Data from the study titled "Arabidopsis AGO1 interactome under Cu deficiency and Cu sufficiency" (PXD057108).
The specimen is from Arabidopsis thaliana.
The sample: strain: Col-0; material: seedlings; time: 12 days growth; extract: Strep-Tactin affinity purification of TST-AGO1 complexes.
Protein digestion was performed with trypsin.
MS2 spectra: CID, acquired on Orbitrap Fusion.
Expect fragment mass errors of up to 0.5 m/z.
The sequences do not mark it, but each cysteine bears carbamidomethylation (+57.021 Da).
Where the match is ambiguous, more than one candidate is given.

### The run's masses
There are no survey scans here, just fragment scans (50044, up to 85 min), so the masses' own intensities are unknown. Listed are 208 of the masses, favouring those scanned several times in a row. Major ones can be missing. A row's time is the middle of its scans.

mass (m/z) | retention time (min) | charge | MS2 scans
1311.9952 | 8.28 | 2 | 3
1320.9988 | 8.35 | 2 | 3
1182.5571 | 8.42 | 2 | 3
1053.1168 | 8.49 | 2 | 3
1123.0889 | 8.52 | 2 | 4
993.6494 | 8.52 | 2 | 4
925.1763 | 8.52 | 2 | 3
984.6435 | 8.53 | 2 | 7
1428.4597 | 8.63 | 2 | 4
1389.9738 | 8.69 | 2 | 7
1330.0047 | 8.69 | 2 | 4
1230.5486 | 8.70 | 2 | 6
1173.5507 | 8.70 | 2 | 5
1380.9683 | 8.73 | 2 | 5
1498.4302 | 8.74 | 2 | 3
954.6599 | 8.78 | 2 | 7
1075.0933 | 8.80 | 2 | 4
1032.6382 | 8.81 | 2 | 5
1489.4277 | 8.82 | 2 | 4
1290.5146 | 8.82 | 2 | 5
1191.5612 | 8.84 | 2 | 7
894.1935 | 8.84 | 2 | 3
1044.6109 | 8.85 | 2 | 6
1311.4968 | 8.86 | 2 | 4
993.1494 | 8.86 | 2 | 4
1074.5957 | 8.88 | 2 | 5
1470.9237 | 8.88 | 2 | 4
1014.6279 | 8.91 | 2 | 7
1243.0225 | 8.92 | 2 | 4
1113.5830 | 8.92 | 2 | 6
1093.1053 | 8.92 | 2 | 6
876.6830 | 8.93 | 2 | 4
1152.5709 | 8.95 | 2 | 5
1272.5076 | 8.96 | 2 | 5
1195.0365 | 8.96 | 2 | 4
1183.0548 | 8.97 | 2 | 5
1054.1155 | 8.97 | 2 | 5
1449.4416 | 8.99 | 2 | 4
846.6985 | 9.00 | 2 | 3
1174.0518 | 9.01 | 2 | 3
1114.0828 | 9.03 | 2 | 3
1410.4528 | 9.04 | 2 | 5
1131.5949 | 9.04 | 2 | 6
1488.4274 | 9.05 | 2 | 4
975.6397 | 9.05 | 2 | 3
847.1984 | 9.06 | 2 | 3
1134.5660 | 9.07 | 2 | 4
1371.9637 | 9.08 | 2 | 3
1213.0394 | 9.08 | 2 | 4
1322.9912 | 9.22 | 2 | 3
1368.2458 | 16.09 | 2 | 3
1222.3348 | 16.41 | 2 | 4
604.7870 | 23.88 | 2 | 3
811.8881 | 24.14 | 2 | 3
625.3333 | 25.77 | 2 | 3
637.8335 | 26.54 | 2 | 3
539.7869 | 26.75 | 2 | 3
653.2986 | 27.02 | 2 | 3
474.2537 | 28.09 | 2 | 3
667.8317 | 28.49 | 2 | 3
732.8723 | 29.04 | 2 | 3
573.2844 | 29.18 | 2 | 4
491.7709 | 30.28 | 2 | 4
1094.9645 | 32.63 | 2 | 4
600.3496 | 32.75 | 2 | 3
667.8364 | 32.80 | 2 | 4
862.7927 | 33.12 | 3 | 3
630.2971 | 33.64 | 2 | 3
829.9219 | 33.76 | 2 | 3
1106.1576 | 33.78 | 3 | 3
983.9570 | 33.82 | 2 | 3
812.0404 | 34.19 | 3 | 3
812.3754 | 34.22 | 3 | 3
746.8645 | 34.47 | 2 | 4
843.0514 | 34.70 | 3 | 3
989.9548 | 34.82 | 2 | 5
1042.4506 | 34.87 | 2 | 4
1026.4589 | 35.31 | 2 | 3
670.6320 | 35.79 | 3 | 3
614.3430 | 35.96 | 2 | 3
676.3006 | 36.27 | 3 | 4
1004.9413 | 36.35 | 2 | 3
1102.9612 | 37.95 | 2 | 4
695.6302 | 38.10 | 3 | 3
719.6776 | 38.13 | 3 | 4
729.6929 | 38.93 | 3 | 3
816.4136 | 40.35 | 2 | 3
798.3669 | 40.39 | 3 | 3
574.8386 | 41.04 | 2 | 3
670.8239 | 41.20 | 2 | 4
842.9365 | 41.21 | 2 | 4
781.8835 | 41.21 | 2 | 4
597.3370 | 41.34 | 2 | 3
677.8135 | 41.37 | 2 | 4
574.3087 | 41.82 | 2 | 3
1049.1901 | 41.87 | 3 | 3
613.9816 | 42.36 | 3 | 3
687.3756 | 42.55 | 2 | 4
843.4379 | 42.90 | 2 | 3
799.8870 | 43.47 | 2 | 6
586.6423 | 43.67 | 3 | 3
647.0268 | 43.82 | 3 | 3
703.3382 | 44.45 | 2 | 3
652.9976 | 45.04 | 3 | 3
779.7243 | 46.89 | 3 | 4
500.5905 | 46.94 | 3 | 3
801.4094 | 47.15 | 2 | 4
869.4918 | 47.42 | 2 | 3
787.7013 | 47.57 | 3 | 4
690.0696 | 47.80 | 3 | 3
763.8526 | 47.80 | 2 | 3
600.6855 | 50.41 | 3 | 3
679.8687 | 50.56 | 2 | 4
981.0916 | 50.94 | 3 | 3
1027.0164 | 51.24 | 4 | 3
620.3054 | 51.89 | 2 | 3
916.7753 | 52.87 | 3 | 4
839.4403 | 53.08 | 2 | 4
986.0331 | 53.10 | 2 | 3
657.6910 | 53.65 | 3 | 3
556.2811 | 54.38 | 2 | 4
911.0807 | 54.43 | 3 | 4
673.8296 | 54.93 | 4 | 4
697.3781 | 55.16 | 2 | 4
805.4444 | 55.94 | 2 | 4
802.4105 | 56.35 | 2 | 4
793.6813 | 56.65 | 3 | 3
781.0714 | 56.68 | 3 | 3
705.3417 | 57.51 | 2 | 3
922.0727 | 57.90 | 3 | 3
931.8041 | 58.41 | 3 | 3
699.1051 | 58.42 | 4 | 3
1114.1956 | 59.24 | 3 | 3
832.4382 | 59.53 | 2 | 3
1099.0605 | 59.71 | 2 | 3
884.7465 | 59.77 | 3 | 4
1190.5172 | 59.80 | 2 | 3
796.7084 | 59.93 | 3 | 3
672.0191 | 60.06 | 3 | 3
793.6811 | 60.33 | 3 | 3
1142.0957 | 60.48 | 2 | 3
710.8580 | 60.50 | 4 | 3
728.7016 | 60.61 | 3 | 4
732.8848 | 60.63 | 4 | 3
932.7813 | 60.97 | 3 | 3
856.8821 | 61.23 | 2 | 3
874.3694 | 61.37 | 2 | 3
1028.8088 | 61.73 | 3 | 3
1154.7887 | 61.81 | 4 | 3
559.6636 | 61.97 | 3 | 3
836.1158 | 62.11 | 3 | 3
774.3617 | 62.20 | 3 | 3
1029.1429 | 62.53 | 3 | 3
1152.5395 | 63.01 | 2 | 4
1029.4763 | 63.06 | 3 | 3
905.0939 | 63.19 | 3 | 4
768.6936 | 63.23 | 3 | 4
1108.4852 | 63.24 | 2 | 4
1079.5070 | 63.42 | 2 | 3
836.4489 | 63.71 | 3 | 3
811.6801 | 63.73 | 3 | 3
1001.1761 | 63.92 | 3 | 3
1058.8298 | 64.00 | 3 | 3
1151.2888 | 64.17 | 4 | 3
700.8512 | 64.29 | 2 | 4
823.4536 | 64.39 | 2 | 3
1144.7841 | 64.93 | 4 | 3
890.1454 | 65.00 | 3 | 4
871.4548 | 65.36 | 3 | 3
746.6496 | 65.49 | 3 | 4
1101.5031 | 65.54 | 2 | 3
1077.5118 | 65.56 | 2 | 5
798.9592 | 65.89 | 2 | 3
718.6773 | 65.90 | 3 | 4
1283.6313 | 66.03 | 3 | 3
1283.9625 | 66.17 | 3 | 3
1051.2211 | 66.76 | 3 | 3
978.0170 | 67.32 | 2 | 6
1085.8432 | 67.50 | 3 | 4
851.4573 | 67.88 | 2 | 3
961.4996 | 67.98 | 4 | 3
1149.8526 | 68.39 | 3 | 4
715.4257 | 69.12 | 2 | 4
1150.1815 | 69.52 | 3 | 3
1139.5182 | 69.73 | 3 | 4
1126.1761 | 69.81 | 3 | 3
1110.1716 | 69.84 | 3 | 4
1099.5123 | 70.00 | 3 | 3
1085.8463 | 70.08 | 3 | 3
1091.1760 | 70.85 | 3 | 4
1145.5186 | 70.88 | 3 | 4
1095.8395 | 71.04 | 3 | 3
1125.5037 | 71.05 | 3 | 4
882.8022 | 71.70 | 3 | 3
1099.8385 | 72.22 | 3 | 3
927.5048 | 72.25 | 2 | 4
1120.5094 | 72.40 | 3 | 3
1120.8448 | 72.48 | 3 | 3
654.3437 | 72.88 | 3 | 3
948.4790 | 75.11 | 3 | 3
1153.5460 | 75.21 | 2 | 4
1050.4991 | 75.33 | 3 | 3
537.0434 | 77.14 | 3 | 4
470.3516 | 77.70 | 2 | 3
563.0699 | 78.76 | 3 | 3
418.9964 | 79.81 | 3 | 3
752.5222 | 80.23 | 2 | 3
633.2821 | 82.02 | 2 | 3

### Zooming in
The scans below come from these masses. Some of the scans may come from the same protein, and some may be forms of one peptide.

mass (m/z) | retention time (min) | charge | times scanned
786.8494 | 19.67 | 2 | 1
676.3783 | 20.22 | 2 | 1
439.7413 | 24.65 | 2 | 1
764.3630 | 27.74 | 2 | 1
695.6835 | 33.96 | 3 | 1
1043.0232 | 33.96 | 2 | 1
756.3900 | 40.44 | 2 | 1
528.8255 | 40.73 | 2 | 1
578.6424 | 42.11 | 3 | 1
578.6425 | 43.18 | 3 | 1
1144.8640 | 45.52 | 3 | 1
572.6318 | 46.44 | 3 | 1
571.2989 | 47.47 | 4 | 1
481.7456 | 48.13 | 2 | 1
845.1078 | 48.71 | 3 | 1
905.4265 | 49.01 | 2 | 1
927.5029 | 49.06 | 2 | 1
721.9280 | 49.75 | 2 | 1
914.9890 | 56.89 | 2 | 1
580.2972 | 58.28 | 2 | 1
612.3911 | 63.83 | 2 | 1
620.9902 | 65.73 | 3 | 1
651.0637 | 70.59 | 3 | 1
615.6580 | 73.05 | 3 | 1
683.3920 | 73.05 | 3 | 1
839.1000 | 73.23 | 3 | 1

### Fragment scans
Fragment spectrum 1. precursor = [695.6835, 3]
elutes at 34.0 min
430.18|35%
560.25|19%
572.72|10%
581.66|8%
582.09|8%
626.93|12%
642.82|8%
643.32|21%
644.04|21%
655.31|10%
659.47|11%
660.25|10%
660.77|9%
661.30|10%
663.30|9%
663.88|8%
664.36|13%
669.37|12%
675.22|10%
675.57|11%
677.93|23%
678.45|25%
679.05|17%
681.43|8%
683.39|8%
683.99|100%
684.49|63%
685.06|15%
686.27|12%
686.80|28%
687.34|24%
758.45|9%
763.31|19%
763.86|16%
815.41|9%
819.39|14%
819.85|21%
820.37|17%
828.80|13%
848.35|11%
Identified fragments: 430.18 is y4 | 758.45 is y8 | 815.41 is y9 +G | 572.72 is y12(2+) +NTN | 664.36 is b13(2+) | 683.99 is b14-H2O(2+)
Candidate peptides:
1. KLDENGNGLNTNGGGTIGPTR	90%
From: UBP1-associated protein 2C (UBA2C, Q9LKA4)

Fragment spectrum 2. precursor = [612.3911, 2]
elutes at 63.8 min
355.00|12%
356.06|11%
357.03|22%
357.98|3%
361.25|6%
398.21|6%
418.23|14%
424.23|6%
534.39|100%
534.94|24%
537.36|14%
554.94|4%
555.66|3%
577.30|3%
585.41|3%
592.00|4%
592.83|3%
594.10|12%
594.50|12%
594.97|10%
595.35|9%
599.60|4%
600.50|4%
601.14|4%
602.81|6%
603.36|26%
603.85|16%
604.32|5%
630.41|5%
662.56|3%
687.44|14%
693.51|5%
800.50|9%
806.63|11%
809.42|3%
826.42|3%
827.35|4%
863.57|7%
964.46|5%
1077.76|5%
Identified fragments: 361.25 is y3 +TIK | 418.23 is y4 +G | 630.41 is y6 +VL | 687.44 is y7 +G | 800.50 is y8 +I | 534.39 is y11(2+) +PAV | 424.23 is b5 | 537.36 is b6 +I | 594.50 is b7 +G | 693.51 is b8 +V | 806.63 is b9 +L | 863.57 is b10 +G | 964.46 is b11 +T | 1077.76 is b12 +I | 577.30 is b7-NH3 | 603.36 is precursor-H2O(2+)
Candidate peptides:
1. GVPAVIGVLGTIK	99%
From: Probable methyltransferase PMT2 (At1g26850, B9DFI7)

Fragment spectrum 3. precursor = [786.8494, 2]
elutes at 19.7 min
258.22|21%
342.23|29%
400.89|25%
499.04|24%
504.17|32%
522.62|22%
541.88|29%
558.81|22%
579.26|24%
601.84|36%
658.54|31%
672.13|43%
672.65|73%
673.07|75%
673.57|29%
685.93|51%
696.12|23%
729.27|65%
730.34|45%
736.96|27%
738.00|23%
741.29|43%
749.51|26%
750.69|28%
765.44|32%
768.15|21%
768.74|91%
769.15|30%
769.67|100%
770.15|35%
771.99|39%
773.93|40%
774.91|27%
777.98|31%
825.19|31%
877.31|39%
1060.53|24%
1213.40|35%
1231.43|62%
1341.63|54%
Identified fragments: 877.31 is y7 | 504.17 is y8(2+) +E | 1231.43 is y10 +PQ | 342.23 is b3 +GQR | 696.12 is b6 +PQE | 825.19 is b7 +E | 1341.63 is b11 | 558.81 is y9-H2O(2+) | 749.51 is y12-H2O(2+) | 777.98 is precursor-H2O(2+)
Candidate peptides:
1. GQRPQEEEEEEGR	99%
From: 12S seed storage protein CRA1 (CRA1, P15455)

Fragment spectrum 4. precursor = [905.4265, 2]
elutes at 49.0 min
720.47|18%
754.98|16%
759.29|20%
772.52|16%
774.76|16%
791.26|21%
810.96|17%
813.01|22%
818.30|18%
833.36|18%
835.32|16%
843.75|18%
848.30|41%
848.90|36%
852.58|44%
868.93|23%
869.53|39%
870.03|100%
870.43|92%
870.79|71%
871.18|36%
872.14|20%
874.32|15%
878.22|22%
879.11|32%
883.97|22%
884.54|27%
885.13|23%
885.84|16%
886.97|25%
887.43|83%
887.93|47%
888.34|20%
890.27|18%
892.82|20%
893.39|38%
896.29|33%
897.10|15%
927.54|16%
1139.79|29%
Identified fragments: -
Candidate peptides: not identified

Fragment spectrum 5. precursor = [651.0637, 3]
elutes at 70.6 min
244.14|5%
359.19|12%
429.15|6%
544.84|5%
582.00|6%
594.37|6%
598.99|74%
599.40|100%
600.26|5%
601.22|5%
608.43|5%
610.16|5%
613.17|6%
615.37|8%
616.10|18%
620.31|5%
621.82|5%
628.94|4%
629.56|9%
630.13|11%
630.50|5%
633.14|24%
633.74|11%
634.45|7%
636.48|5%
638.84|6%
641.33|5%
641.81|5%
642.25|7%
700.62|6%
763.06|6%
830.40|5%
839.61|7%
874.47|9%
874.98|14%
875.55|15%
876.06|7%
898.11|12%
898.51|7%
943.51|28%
Identified fragments: 633.14 is y5 | 874.47 is y7 +KL | 544.84 is y9(2+) +TI | 630.13 is y11(2+) +LG | 898.11 is y17(2+) | 599.40 is y17(3+) | 594.37 is b7 | 615.37 is y5-H2O
Candidate peptides:
1. GVPAVIGVLGTIKLPYPTR	90%
From: Probable methyltransferase PMT2 (At1g26850, B9DFI7)

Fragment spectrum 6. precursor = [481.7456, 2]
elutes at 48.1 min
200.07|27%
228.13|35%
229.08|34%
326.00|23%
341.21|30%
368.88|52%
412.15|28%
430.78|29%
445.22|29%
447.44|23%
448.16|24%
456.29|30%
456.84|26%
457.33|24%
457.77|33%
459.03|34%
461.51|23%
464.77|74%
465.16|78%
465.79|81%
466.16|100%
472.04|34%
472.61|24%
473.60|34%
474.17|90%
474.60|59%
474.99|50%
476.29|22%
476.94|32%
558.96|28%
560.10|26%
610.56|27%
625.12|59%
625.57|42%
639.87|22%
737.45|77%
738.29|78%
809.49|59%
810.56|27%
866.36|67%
Identified fragments: -
Candidate peptides: no confident match

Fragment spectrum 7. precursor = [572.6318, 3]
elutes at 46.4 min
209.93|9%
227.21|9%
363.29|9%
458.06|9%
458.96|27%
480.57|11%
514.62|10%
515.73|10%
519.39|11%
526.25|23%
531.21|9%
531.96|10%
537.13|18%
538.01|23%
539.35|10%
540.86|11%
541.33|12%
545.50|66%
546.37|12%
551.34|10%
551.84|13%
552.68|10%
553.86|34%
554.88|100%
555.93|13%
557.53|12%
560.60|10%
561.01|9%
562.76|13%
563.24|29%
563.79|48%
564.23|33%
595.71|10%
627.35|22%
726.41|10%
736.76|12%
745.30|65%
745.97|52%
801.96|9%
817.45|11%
Identified fragments: 363.29 is y3 +TSR | 526.25 is y4 +Y | 627.35 is y5 +T | 726.41 is y6 +V | 745.30 is y13(2+) | 801.96 is y14(2+) +L | 227.21 is b2 +IL | 541.33 is b5 +ADK | 545.50 is b10(2+) | 595.71 is b11(2+) +T
Candidate peptides:
1. ILADKACAFVTYTSR	99%
From: Zinc finger CCCH domain-containing protein 4 (At1g07360, Q9LNV5)

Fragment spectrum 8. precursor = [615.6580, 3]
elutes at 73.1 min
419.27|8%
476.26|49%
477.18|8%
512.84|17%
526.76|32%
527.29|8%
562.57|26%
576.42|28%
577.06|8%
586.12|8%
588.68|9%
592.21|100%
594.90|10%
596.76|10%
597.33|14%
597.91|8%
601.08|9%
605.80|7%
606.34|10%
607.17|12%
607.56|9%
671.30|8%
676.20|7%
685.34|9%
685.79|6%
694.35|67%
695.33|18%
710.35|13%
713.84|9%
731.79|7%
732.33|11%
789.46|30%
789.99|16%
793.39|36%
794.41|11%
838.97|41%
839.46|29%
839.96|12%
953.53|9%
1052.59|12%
Identified fragments: 419.27 is y3 +FPR | 476.26 is y4 +G | 607.17 is y5 +M | 694.35 is y6 +S | 793.39 is y7 +V | 732.33 is y13(2+) | 789.46 is y14(2+) +D | 838.97 is y15(2+) +V | 592.21 is y16(3+) +P | 597.33 is b6 | 710.35 is b7 +I | 953.53 is b9 +DK | 1052.59 is b10 +V | 526.76 is b10(2+) | 576.42 is b11(2+) +V | 685.34 is b13(2+) +SM | 713.84 is b14(2+) +G | 695.33 is y6+i | 794.41 is y7+i
Candidate peptides:
1. APVDDVIDKVVSMGFPR	99%
From: AT5G14540 protein (At5g14540, B9DHK3)

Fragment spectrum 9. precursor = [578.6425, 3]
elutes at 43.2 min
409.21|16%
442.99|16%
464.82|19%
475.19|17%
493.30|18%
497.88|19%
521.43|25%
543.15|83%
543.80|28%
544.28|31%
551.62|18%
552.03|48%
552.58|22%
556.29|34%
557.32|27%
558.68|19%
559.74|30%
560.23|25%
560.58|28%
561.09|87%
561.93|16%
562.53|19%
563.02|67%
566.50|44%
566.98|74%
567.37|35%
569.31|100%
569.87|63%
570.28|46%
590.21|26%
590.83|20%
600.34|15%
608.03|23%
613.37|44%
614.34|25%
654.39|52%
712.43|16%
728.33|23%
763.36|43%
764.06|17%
Identified fragments: 763.36 is y14(2+) | 600.34 is y6-H2O | 493.30 is y9(2+) or b9(2+)
Candidate peptides:
1. AHADKLLHVMEGVSAR	90%
From: AT5G14540 protein (At5g14540, B9DHK3)

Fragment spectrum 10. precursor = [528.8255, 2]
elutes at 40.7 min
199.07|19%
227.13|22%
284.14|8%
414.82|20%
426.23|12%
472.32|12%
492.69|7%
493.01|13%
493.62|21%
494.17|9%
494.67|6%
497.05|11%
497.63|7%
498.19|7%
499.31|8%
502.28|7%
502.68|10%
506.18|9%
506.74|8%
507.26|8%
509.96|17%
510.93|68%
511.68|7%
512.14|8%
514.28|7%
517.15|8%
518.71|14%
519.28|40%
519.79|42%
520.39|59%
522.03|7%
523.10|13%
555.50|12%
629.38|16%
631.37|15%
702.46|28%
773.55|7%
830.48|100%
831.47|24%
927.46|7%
Identified fragments: 631.37 is y6 | 702.46 is y7 +A | 773.55 is y8 +A | 830.48 is y9 +G | 472.32 is y10(2+) +L | 227.13 is b2 +IL | 284.14 is b3 +G | 426.23 is b5 +AA | 514.28 is y5-H2O | 199.07 is a2 | 519.79 is precursor-H2O(2+) | 831.47 is y9+i
Candidate peptides:
1. ILGAAVNGTLK	99%
From: Emb1703 (AXX17_At3g56080, A0A178VIL5)

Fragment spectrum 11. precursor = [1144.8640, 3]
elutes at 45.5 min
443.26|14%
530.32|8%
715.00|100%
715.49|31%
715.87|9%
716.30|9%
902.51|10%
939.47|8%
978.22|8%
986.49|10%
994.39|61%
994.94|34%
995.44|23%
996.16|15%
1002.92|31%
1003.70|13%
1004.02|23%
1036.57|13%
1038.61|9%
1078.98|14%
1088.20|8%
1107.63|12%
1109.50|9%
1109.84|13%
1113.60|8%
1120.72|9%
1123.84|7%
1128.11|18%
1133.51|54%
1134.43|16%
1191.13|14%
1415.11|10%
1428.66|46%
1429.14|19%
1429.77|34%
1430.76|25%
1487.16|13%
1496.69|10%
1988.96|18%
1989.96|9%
Identified fragments: 443.26 is y5 | 939.47 is y9 | 1133.51 is y11 +PP | 1428.66 is y14 +PPT | 715.00 is y14(2+) | 1002.92 is b19(2+) | 530.32 is b5-NH3 | 1429.14 is b27-H2O(2+) | 994.39 is b19-H2O(2+) or b19-NH3(2+) | 1036.57 is y10 or b11-NH3 | 1487.16 is b28-NH3(2+) or b28-H2O(2+) | 1134.43 is y11+i
Candidate peptides:
1. QPPSHPPPGSAPSQQYYNAPPTPPSMYDGPGGR	60%
From: AT5G14540 protein (At5g14540, B9DHK3), if the peptide is right

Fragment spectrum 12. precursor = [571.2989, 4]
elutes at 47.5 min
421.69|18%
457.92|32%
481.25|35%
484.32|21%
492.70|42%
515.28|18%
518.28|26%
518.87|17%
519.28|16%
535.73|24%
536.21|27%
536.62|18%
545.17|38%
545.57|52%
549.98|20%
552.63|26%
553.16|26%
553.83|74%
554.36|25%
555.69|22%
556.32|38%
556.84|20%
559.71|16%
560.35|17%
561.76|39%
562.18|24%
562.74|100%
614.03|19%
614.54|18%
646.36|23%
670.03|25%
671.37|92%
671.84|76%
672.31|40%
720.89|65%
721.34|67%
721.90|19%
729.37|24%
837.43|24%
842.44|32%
Identified fragments: 556.32 is y11(2+) | 614.03 is y12(2+) +D | 671.37 is y13(2+) +D | 721.34 is y14(2+) +V | 481.25 is y14(3+) | 518.87 is y15(3+) +L | 729.37 is b6 | 421.69 is b7(2+) +L | 842.44 is b7 or b15(2+)
Candidate peptides:
1. TRDLENLVDDVKVSVGNSHGK	90%
From: AT5G14540 protein (At5g14540, B9DHK3)

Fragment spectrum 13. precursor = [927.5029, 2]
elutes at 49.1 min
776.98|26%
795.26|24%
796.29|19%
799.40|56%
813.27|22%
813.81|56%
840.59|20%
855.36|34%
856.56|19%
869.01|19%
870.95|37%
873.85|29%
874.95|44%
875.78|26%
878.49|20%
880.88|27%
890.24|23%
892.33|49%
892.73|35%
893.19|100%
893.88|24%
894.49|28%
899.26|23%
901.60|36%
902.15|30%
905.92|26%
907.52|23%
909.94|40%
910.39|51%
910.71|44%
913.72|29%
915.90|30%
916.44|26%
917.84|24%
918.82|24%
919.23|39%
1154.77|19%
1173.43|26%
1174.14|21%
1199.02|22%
Identified fragments: 855.36 is y8 | 1154.77 is y11 +LAD | 776.98 is y16(2+) | 813.27 is b9 | 918.82 is precursor-H2O(2+)
Candidate peptides:
1. TAEGAQAALADPVKVIDGK	60%
From: UBP1-associated protein 2C (UBA2C, Q9LKA4), if the peptide is right

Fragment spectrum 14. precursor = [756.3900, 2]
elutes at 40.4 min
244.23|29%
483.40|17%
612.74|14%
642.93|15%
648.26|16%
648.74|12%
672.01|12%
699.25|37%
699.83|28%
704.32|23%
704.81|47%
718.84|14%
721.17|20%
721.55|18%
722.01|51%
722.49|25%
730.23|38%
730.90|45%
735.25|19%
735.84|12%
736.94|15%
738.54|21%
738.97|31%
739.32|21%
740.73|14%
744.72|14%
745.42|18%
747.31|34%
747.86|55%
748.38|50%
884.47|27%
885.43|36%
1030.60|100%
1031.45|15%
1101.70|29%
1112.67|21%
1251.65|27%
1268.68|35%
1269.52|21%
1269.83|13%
Identified fragments: 244.23 is y2 +PK | 884.47 is y8 | 612.74 is y11(2+) +LNI | 648.26 is y12(2+) +A | 699.25 is y13(2+) +T | 1268.68 is b12 | 1251.65 is b12-NH3 | 747.86 is precursor-H2O(2+) | 748.38 is precursor-NH3(2+) | 1269.52 is b12+i
Candidate peptides:
1. DTALNISTHDSIPK	90%
From: Zinc finger CCCH domain-containing protein 4 (At1g07360, Q9LNV5) (or a close relative)

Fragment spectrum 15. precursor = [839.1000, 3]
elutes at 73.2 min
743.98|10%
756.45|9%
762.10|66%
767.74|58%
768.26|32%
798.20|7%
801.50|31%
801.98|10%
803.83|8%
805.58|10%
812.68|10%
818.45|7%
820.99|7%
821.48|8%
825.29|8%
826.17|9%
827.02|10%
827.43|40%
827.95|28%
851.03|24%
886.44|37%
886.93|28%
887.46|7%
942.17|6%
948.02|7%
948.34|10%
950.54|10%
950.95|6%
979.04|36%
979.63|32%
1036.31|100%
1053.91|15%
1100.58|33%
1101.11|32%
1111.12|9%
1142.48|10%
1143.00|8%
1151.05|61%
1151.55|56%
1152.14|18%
Identified fragments: 948.34 is y8 | 743.98 is y13(2+) | 801.50 is y14(2+) +D | 851.03 is y15(2+) +V | 886.44 is y16(2+) +A | 950.54 is y17(2+) +Q | 979.04 is y18(2+) +G | 1036.31 is y19(2+) +N | 1100.58 is y20(2+) +E | 1151.05 is y21(2+) +T | 767.74 is y21(3+) | 805.58 is y22(3+) +L | 1142.48 is b11
Candidate peptides:
1. TLTENGQAVDLNVVLDKLMNGDR	90%
From: AT5G14540 protein (At5g14540, B9DHK3)

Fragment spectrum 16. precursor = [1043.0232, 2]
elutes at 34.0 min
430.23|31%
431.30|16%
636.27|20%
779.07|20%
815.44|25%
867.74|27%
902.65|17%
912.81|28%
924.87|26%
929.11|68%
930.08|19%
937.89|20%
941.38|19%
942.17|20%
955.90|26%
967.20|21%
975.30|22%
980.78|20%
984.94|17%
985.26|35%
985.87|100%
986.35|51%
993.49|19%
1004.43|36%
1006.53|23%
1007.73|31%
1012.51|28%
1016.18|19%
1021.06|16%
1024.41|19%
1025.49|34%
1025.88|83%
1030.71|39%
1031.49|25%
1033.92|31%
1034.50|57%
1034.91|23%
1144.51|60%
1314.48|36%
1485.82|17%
Identified fragments: 430.23 is y4 | 815.44 is y9 | 929.11 is y10 +N | 1030.71 is y11 +T | 1144.51 is y12 +N | 1314.48 is y14 +GL | 1485.82 is y16 +GN | 941.38 is b9 | 955.90 is b20(2+) | 1012.51 is y11-H2O | 1033.92 is precursor-H2O(2+) | 930.08 is y10+i
Candidate peptides:
1. KLDENGNGLNTNGGGTIGPTR	90%
From: UBP1-associated protein 2C (UBA2C, Q9LKA4)

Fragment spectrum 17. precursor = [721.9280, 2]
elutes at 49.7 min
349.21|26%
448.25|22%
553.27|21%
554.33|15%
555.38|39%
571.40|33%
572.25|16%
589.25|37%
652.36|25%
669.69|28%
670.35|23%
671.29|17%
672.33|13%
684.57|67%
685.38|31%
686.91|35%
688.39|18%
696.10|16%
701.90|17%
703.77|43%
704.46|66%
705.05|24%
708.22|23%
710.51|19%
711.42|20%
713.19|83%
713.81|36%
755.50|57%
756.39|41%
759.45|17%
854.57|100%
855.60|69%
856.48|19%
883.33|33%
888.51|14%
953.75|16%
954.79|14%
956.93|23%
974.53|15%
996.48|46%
Identified fragments: 555.38 is y5 | 684.57 is y6 +E | 755.50 is y7 +A | 854.57 is y8 +V | 953.75 is y9 +V | 589.25 is b6 | 688.39 is b7 +V | 759.45 is b8 +A | 888.51 is b9 +E | 670.35 is b7-H2O | 571.40 is y11(2+) or b6-H2O | 713.19 is precursor-H2O(2+) | 685.38 is y6+i | 855.60 is y8+i
Candidate peptides:
1. TLSSTVVAEPVVIK	99%
From: WAS/WASL-interacting family protein (At1g55160, F4HYQ1)

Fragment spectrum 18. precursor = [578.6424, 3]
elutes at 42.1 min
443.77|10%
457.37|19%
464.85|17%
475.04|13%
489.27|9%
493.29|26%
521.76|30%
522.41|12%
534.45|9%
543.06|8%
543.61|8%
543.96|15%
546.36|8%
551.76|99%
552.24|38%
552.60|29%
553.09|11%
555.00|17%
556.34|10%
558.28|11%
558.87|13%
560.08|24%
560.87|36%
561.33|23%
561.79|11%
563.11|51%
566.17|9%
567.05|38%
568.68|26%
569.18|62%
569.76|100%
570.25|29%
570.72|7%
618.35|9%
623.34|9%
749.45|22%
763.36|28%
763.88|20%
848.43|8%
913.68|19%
Identified fragments: 489.27 is y5 | 618.35 is y6 +E | 848.43 is y8 +VM | 763.36 is y14(2+) | 443.77 is b8(2+) | 558.87 is b10(2+) +VM | 623.34 is b11(2+) +E | 493.29 is y9(2+) or b9(2+) | 749.45 is y7 or b7
Candidate peptides:
1. AHADKLLHVMEGVSAR	90%
From: AT5G14540 protein (At5g14540, B9DHK3)

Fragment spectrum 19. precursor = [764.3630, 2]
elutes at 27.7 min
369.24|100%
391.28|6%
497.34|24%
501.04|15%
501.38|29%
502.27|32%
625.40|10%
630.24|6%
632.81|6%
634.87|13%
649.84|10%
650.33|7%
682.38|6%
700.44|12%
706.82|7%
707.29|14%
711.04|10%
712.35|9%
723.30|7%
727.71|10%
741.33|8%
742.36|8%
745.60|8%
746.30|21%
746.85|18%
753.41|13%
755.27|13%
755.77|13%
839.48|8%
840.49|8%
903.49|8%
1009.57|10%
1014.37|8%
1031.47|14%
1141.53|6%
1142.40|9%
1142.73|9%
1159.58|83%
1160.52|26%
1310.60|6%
Identified fragments: 369.24 is y3 +PPR | 497.34 is y4 +Q | 625.40 is y5 +Q | 753.41 is y6 +Q | 1009.57 is y8 +QQ | 634.87 is y10(2+) +MQ | 700.44 is y11(2+) +M | 391.28 is b4 | 903.49 is b8 | 1031.47 is b9 +Q | 1159.58 is b10 +Q | 501.38 is b5-H2O | 502.27 is b5-NH3 | 630.24 is b6-NH3 | 1014.37 is b9-NH3 | 1141.53 is b10-H2O | 755.27 is precursor-H2O(2+) | 1160.52 is b10+i
Candidate peptides:
1. GAMMQQQQQQPPR	99%
From: AT5G14540 protein (At5g14540, B9DHK3)

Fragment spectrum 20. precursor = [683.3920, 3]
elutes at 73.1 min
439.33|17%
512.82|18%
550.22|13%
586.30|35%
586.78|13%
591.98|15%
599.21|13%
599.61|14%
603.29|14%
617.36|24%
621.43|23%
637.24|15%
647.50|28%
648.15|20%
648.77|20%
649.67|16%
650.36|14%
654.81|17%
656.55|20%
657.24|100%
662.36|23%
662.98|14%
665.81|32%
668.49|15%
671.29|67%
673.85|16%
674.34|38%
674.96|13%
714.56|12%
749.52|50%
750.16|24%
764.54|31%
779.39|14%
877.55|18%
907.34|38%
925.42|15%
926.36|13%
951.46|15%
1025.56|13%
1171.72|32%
Identified fragments: 621.43 is y5 | 749.52 is y7 +GA | 1171.72 is y10 +FDC | 586.30 is y10(2+) | 925.42 is y16(2+) | 764.54 is b7 | 877.55 is b8 +I | 439.33 is b8(2+) | 650.36 is b11(2+) +FDC | 714.56 is b13(2+) +GA | 951.46 is b17(2+) | 512.82 is y9(2+) or b9(2+)
Candidate peptides:
1. VVKIPNLIFDCGATFLLK	90%
From: a variant or close relative of hypothetical protein (AT9943_LOCUS201, A0A7G2DQB0)

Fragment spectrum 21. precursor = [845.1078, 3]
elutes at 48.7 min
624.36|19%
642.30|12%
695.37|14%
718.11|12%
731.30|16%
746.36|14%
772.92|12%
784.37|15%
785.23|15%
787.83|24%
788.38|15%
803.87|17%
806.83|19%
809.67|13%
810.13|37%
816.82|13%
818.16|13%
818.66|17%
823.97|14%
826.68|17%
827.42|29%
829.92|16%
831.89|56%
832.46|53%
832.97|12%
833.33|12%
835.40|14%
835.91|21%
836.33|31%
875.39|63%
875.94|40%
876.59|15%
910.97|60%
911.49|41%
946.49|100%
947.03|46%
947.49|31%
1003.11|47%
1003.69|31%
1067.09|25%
Identified fragments: 746.36 is y14(2+) | 803.87 is y15(2+) +N | 831.89 is y16(2+) +G | 875.39 is y17(2+) +S | 910.97 is y18(2+) +A | 946.49 is y19(2+) +A | 1003.11 is y20(2+) +L | 1067.09 is y21(2+) +Q | 642.30 is b6 | 784.37 is b8 +AA | 624.36 is b6-H2O | 695.37 is b7-H2O
Candidate peptides:
1. VTVTQLAASGNQGTGSQIADISMRK	90%
From: UBP1-associated protein 2C (UBA2C, Q9LKA4)

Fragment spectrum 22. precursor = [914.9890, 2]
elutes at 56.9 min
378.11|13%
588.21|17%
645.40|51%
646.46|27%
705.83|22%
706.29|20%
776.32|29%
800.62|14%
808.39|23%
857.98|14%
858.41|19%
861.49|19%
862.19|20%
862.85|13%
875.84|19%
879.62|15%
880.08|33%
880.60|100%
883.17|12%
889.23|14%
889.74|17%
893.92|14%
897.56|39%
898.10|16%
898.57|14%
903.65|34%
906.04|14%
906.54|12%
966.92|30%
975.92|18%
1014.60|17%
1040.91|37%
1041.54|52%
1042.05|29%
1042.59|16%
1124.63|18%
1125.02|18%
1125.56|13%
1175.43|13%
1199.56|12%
Identified fragments: 800.62 is y7 | 1014.60 is y9 +VD | 1124.63 is b11-H2O | 588.21 is a6 | 906.04 is precursor-H2O(2+)
Candidate peptides:
1. TLTENGQAVDLNVVLDK	60%
From: AT5G14540 protein (At5g14540, B9DHK3), if the peptide is right

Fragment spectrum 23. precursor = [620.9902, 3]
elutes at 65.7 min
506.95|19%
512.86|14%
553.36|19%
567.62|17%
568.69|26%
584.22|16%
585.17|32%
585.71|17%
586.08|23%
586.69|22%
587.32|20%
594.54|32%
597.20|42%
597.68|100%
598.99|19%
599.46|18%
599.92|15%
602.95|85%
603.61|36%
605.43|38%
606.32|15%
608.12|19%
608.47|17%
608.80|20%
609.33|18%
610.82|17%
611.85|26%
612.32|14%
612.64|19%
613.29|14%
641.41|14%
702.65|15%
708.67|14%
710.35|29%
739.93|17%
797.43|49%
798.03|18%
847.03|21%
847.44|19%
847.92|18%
Against scan 8, the neutral mass is about 16.00 Da heavier. Shared peaks include scan 8's b6. Shifted by that mass, divided by the ion's charge: scan 8's y13(2+) to 739.93, y14(2+) to 797.43, y15(2+) to 847.03, y16(3+) to 597.68.
Identified fragments: 739.93 is y13(2+) | 797.43 is y14(2+) +D | 847.03 is y15(2+) +V | 597.68 is y16(3+) +P | 597.20 is b6 | 605.43 is y5-H2O | 710.35 is y6 or b7 | 606.32 is y5-H2O+i
Candidate peptides:
1. APVDDVIDKVVSM[Oxidation]GFPR	90%
From: AT5G14540 protein (At5g14540, B9DHK3)

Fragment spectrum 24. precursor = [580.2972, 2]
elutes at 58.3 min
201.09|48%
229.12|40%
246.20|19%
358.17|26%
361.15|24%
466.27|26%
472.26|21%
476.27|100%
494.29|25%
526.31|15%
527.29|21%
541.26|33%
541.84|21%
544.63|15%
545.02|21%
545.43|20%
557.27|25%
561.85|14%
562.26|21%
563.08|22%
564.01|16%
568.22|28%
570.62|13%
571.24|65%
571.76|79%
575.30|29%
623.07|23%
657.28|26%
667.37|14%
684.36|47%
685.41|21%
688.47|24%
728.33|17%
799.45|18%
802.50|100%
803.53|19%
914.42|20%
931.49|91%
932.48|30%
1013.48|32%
Identified fragments: 246.20 is y2 +VK | 361.15 is y3 +D | 476.27 is y4 +D | 575.30 is y5 +V | 688.47 is y6 +L | 802.50 is y7 +N | 931.49 is y8 +E | 466.27 is y8(2+) | 229.12 is b2 +DL | 358.17 is b3 +E | 472.26 is b4 +N | 684.36 is b6 +LV | 799.45 is b7 +D | 914.42 is b8 +D | 1013.48 is b9 +V | 568.22 is b5-NH3 | 667.37 is b6-NH3 | 201.09 is a2 | 557.27 is y5-H2O or a5 | 571.76 is precursor-H2O(2+) | 685.41 is b6+i | 803.53 is y7+i | 932.48 is y8+i
Candidate peptides:
1. DLENLVDDVK	99%
From: AT5G14540 protein (At5g14540, B9DHK3)

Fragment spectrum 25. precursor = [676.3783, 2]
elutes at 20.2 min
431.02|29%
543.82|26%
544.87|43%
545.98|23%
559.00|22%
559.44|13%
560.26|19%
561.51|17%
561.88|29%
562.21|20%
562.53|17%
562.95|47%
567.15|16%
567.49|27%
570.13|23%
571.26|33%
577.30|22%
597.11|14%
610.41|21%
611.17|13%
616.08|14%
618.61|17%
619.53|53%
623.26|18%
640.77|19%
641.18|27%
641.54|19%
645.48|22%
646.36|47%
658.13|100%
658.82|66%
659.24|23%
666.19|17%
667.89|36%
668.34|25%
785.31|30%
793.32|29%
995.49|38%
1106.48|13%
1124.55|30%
Identified fragments: 431.02 is y3 +QQR | 785.31 is y6 +PEK | 995.49 is y8 +PI | 1124.55 is y9 +E | 562.95 is y9(2+) | 640.77 is y10(2+) +R | 567.15 is b5 | 793.32 is b7 +PE | 1106.48 is y9-H2O | 646.36 is b6-H2O
Candidate peptides:
1. AREPIPEKQQR	98%
From: WAS/WASL-interacting family protein (At1g55160, F4HYQ1)

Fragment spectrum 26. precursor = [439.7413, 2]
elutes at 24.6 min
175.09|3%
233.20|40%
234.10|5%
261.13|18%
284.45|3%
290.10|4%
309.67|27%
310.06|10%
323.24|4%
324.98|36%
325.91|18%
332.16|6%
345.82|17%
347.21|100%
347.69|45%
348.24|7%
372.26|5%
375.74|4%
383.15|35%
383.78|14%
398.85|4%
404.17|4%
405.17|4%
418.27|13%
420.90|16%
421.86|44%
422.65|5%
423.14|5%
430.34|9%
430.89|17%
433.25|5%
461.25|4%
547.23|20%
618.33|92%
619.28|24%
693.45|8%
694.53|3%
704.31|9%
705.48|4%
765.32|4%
Identified fragments: 175.09 is y1 +R | 290.10 is y2 +D | 418.27 is y3 +K | 547.23 is y4 +E | 618.33 is y5 +A | 309.67 is y5(2+) | 765.32 is y6 +F | 383.15 is y6(2+) | 261.13 is b2 +LF | 332.16 is b3 +A | 461.25 is b4 +E | 704.31 is b6 +KD | 233.20 is a2 | 433.25 is a4 | 430.89 is precursor-H2O(2+) | 619.28 is y5+i | 705.48 is b6+i
Candidate peptides:
1. LFAEKDR	99%
From: AT5G14540 protein (At5g14540, B9DHK3)

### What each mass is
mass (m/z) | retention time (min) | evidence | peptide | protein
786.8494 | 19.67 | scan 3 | GQRPQEEEEEEGR | CRA1
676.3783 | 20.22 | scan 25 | AREPIPEKQQR | WAS/WASL-interacting family protein (F4HYQ1)
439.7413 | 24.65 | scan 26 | LFAEKDR | AT5G14540 protein (B9DHK3)
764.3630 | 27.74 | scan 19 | GAMMQQQQQQPPR | AT5G14540 protein (B9DHK3)
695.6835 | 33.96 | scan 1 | KLDENGNGLNTNGGGTIGPTR | UBA2C
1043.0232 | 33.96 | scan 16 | KLDENGNGLNTNGGGTIGPTR | UBA2C
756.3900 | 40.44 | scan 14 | DTALNISTHDSIPK | At1g07360 (or a close relative)
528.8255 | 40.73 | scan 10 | ILGAAVNGTLK | Emb1703 (A0A178VIL5)
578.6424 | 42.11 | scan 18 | AHADKLLHVMEGVSAR | AT5G14540 protein (B9DHK3)
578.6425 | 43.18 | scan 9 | AHADKLLHVMEGVSAR | AT5G14540 protein (B9DHK3)
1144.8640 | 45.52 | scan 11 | QPPSHPPPGSAPSQQYYNAPPTPPSMYDGPGGR (uncertain) | AT5G14540 protein (B9DHK3), if the peptide is right
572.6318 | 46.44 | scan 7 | ILADKACAFVTYTSR | At1g07360
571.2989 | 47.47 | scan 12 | TRDLENLVDDVKVSVGNSHGK | AT5G14540 protein (B9DHK3)
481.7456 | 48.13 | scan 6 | no label | -
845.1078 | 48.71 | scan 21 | VTVTQLAASGNQGTGSQIADISMRK | UBA2C
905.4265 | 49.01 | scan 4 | no label | -
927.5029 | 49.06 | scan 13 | TAEGAQAALADPVKVIDGK (uncertain) | UBA2C, if the peptide is right
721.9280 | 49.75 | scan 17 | TLSSTVVAEPVVIK | WAS/WASL-interacting family protein (F4HYQ1)
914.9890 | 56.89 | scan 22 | TLTENGQAVDLNVVLDK (uncertain) | AT5G14540 protein (B9DHK3), if the peptide is right
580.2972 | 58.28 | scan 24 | DLENLVDDVK | AT5G14540 protein (B9DHK3)
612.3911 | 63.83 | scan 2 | GVPAVIGVLGTIK | At1g26850
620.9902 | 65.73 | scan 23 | APVDDVIDKVVSM[Oxidation]GFPR | AT5G14540 protein (B9DHK3)
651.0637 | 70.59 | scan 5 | GVPAVIGVLGTIKLPYPTR | At1g26850
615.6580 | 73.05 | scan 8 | APVDDVIDKVVSMGFPR | AT5G14540 protein (B9DHK3)
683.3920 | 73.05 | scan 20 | VVKIPNLIFDCGATFLLK | a variant or close relative of hypothetical protein (A0A7G2DQB0)
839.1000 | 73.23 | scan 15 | TLTENGQAVDLNVVLDKLMNGDR | AT5G14540 protein (B9DHK3)

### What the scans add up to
- Scans 1, 16 and 21: 2 peptides of UBP1-associated protein 2C (UBA2C, Q9LKA4). These scans cover residues 8-28 and 144-168 of its 404 residues. Scan 13 may belong here too.
- Scans 2 and 5: 2 peptides of Probable methyltransferase PMT2 (At1g26850, B9DFI7). These scans cover residues 252-270 of its 616 residues.
- Scans 7 and 14: 2 peptides of Zinc finger CCCH domain-containing protein 4 (At1g07360, Q9LNV5). These scans cover residues 97-110 and 259-273 of its 481 residues. 1 of the peptides could also come from a close relative.
- Scans 8, 9, 12, 15, 18, 19, 23, 24 and 26: 7 peptides of AT5G14540 protein (At5g14540, B9DHK3). These scans cover residues 113-119, 136-151, 159-179, 481-497 and 506-541 of its 547 residues. Scans 11 and 22 may belong here too.
- Scans 17 and 25: 2 peptides of WAS/WASL-interacting family protein (At1g55160, F4HYQ1). These scans cover residues 146-170 of its 213 residues.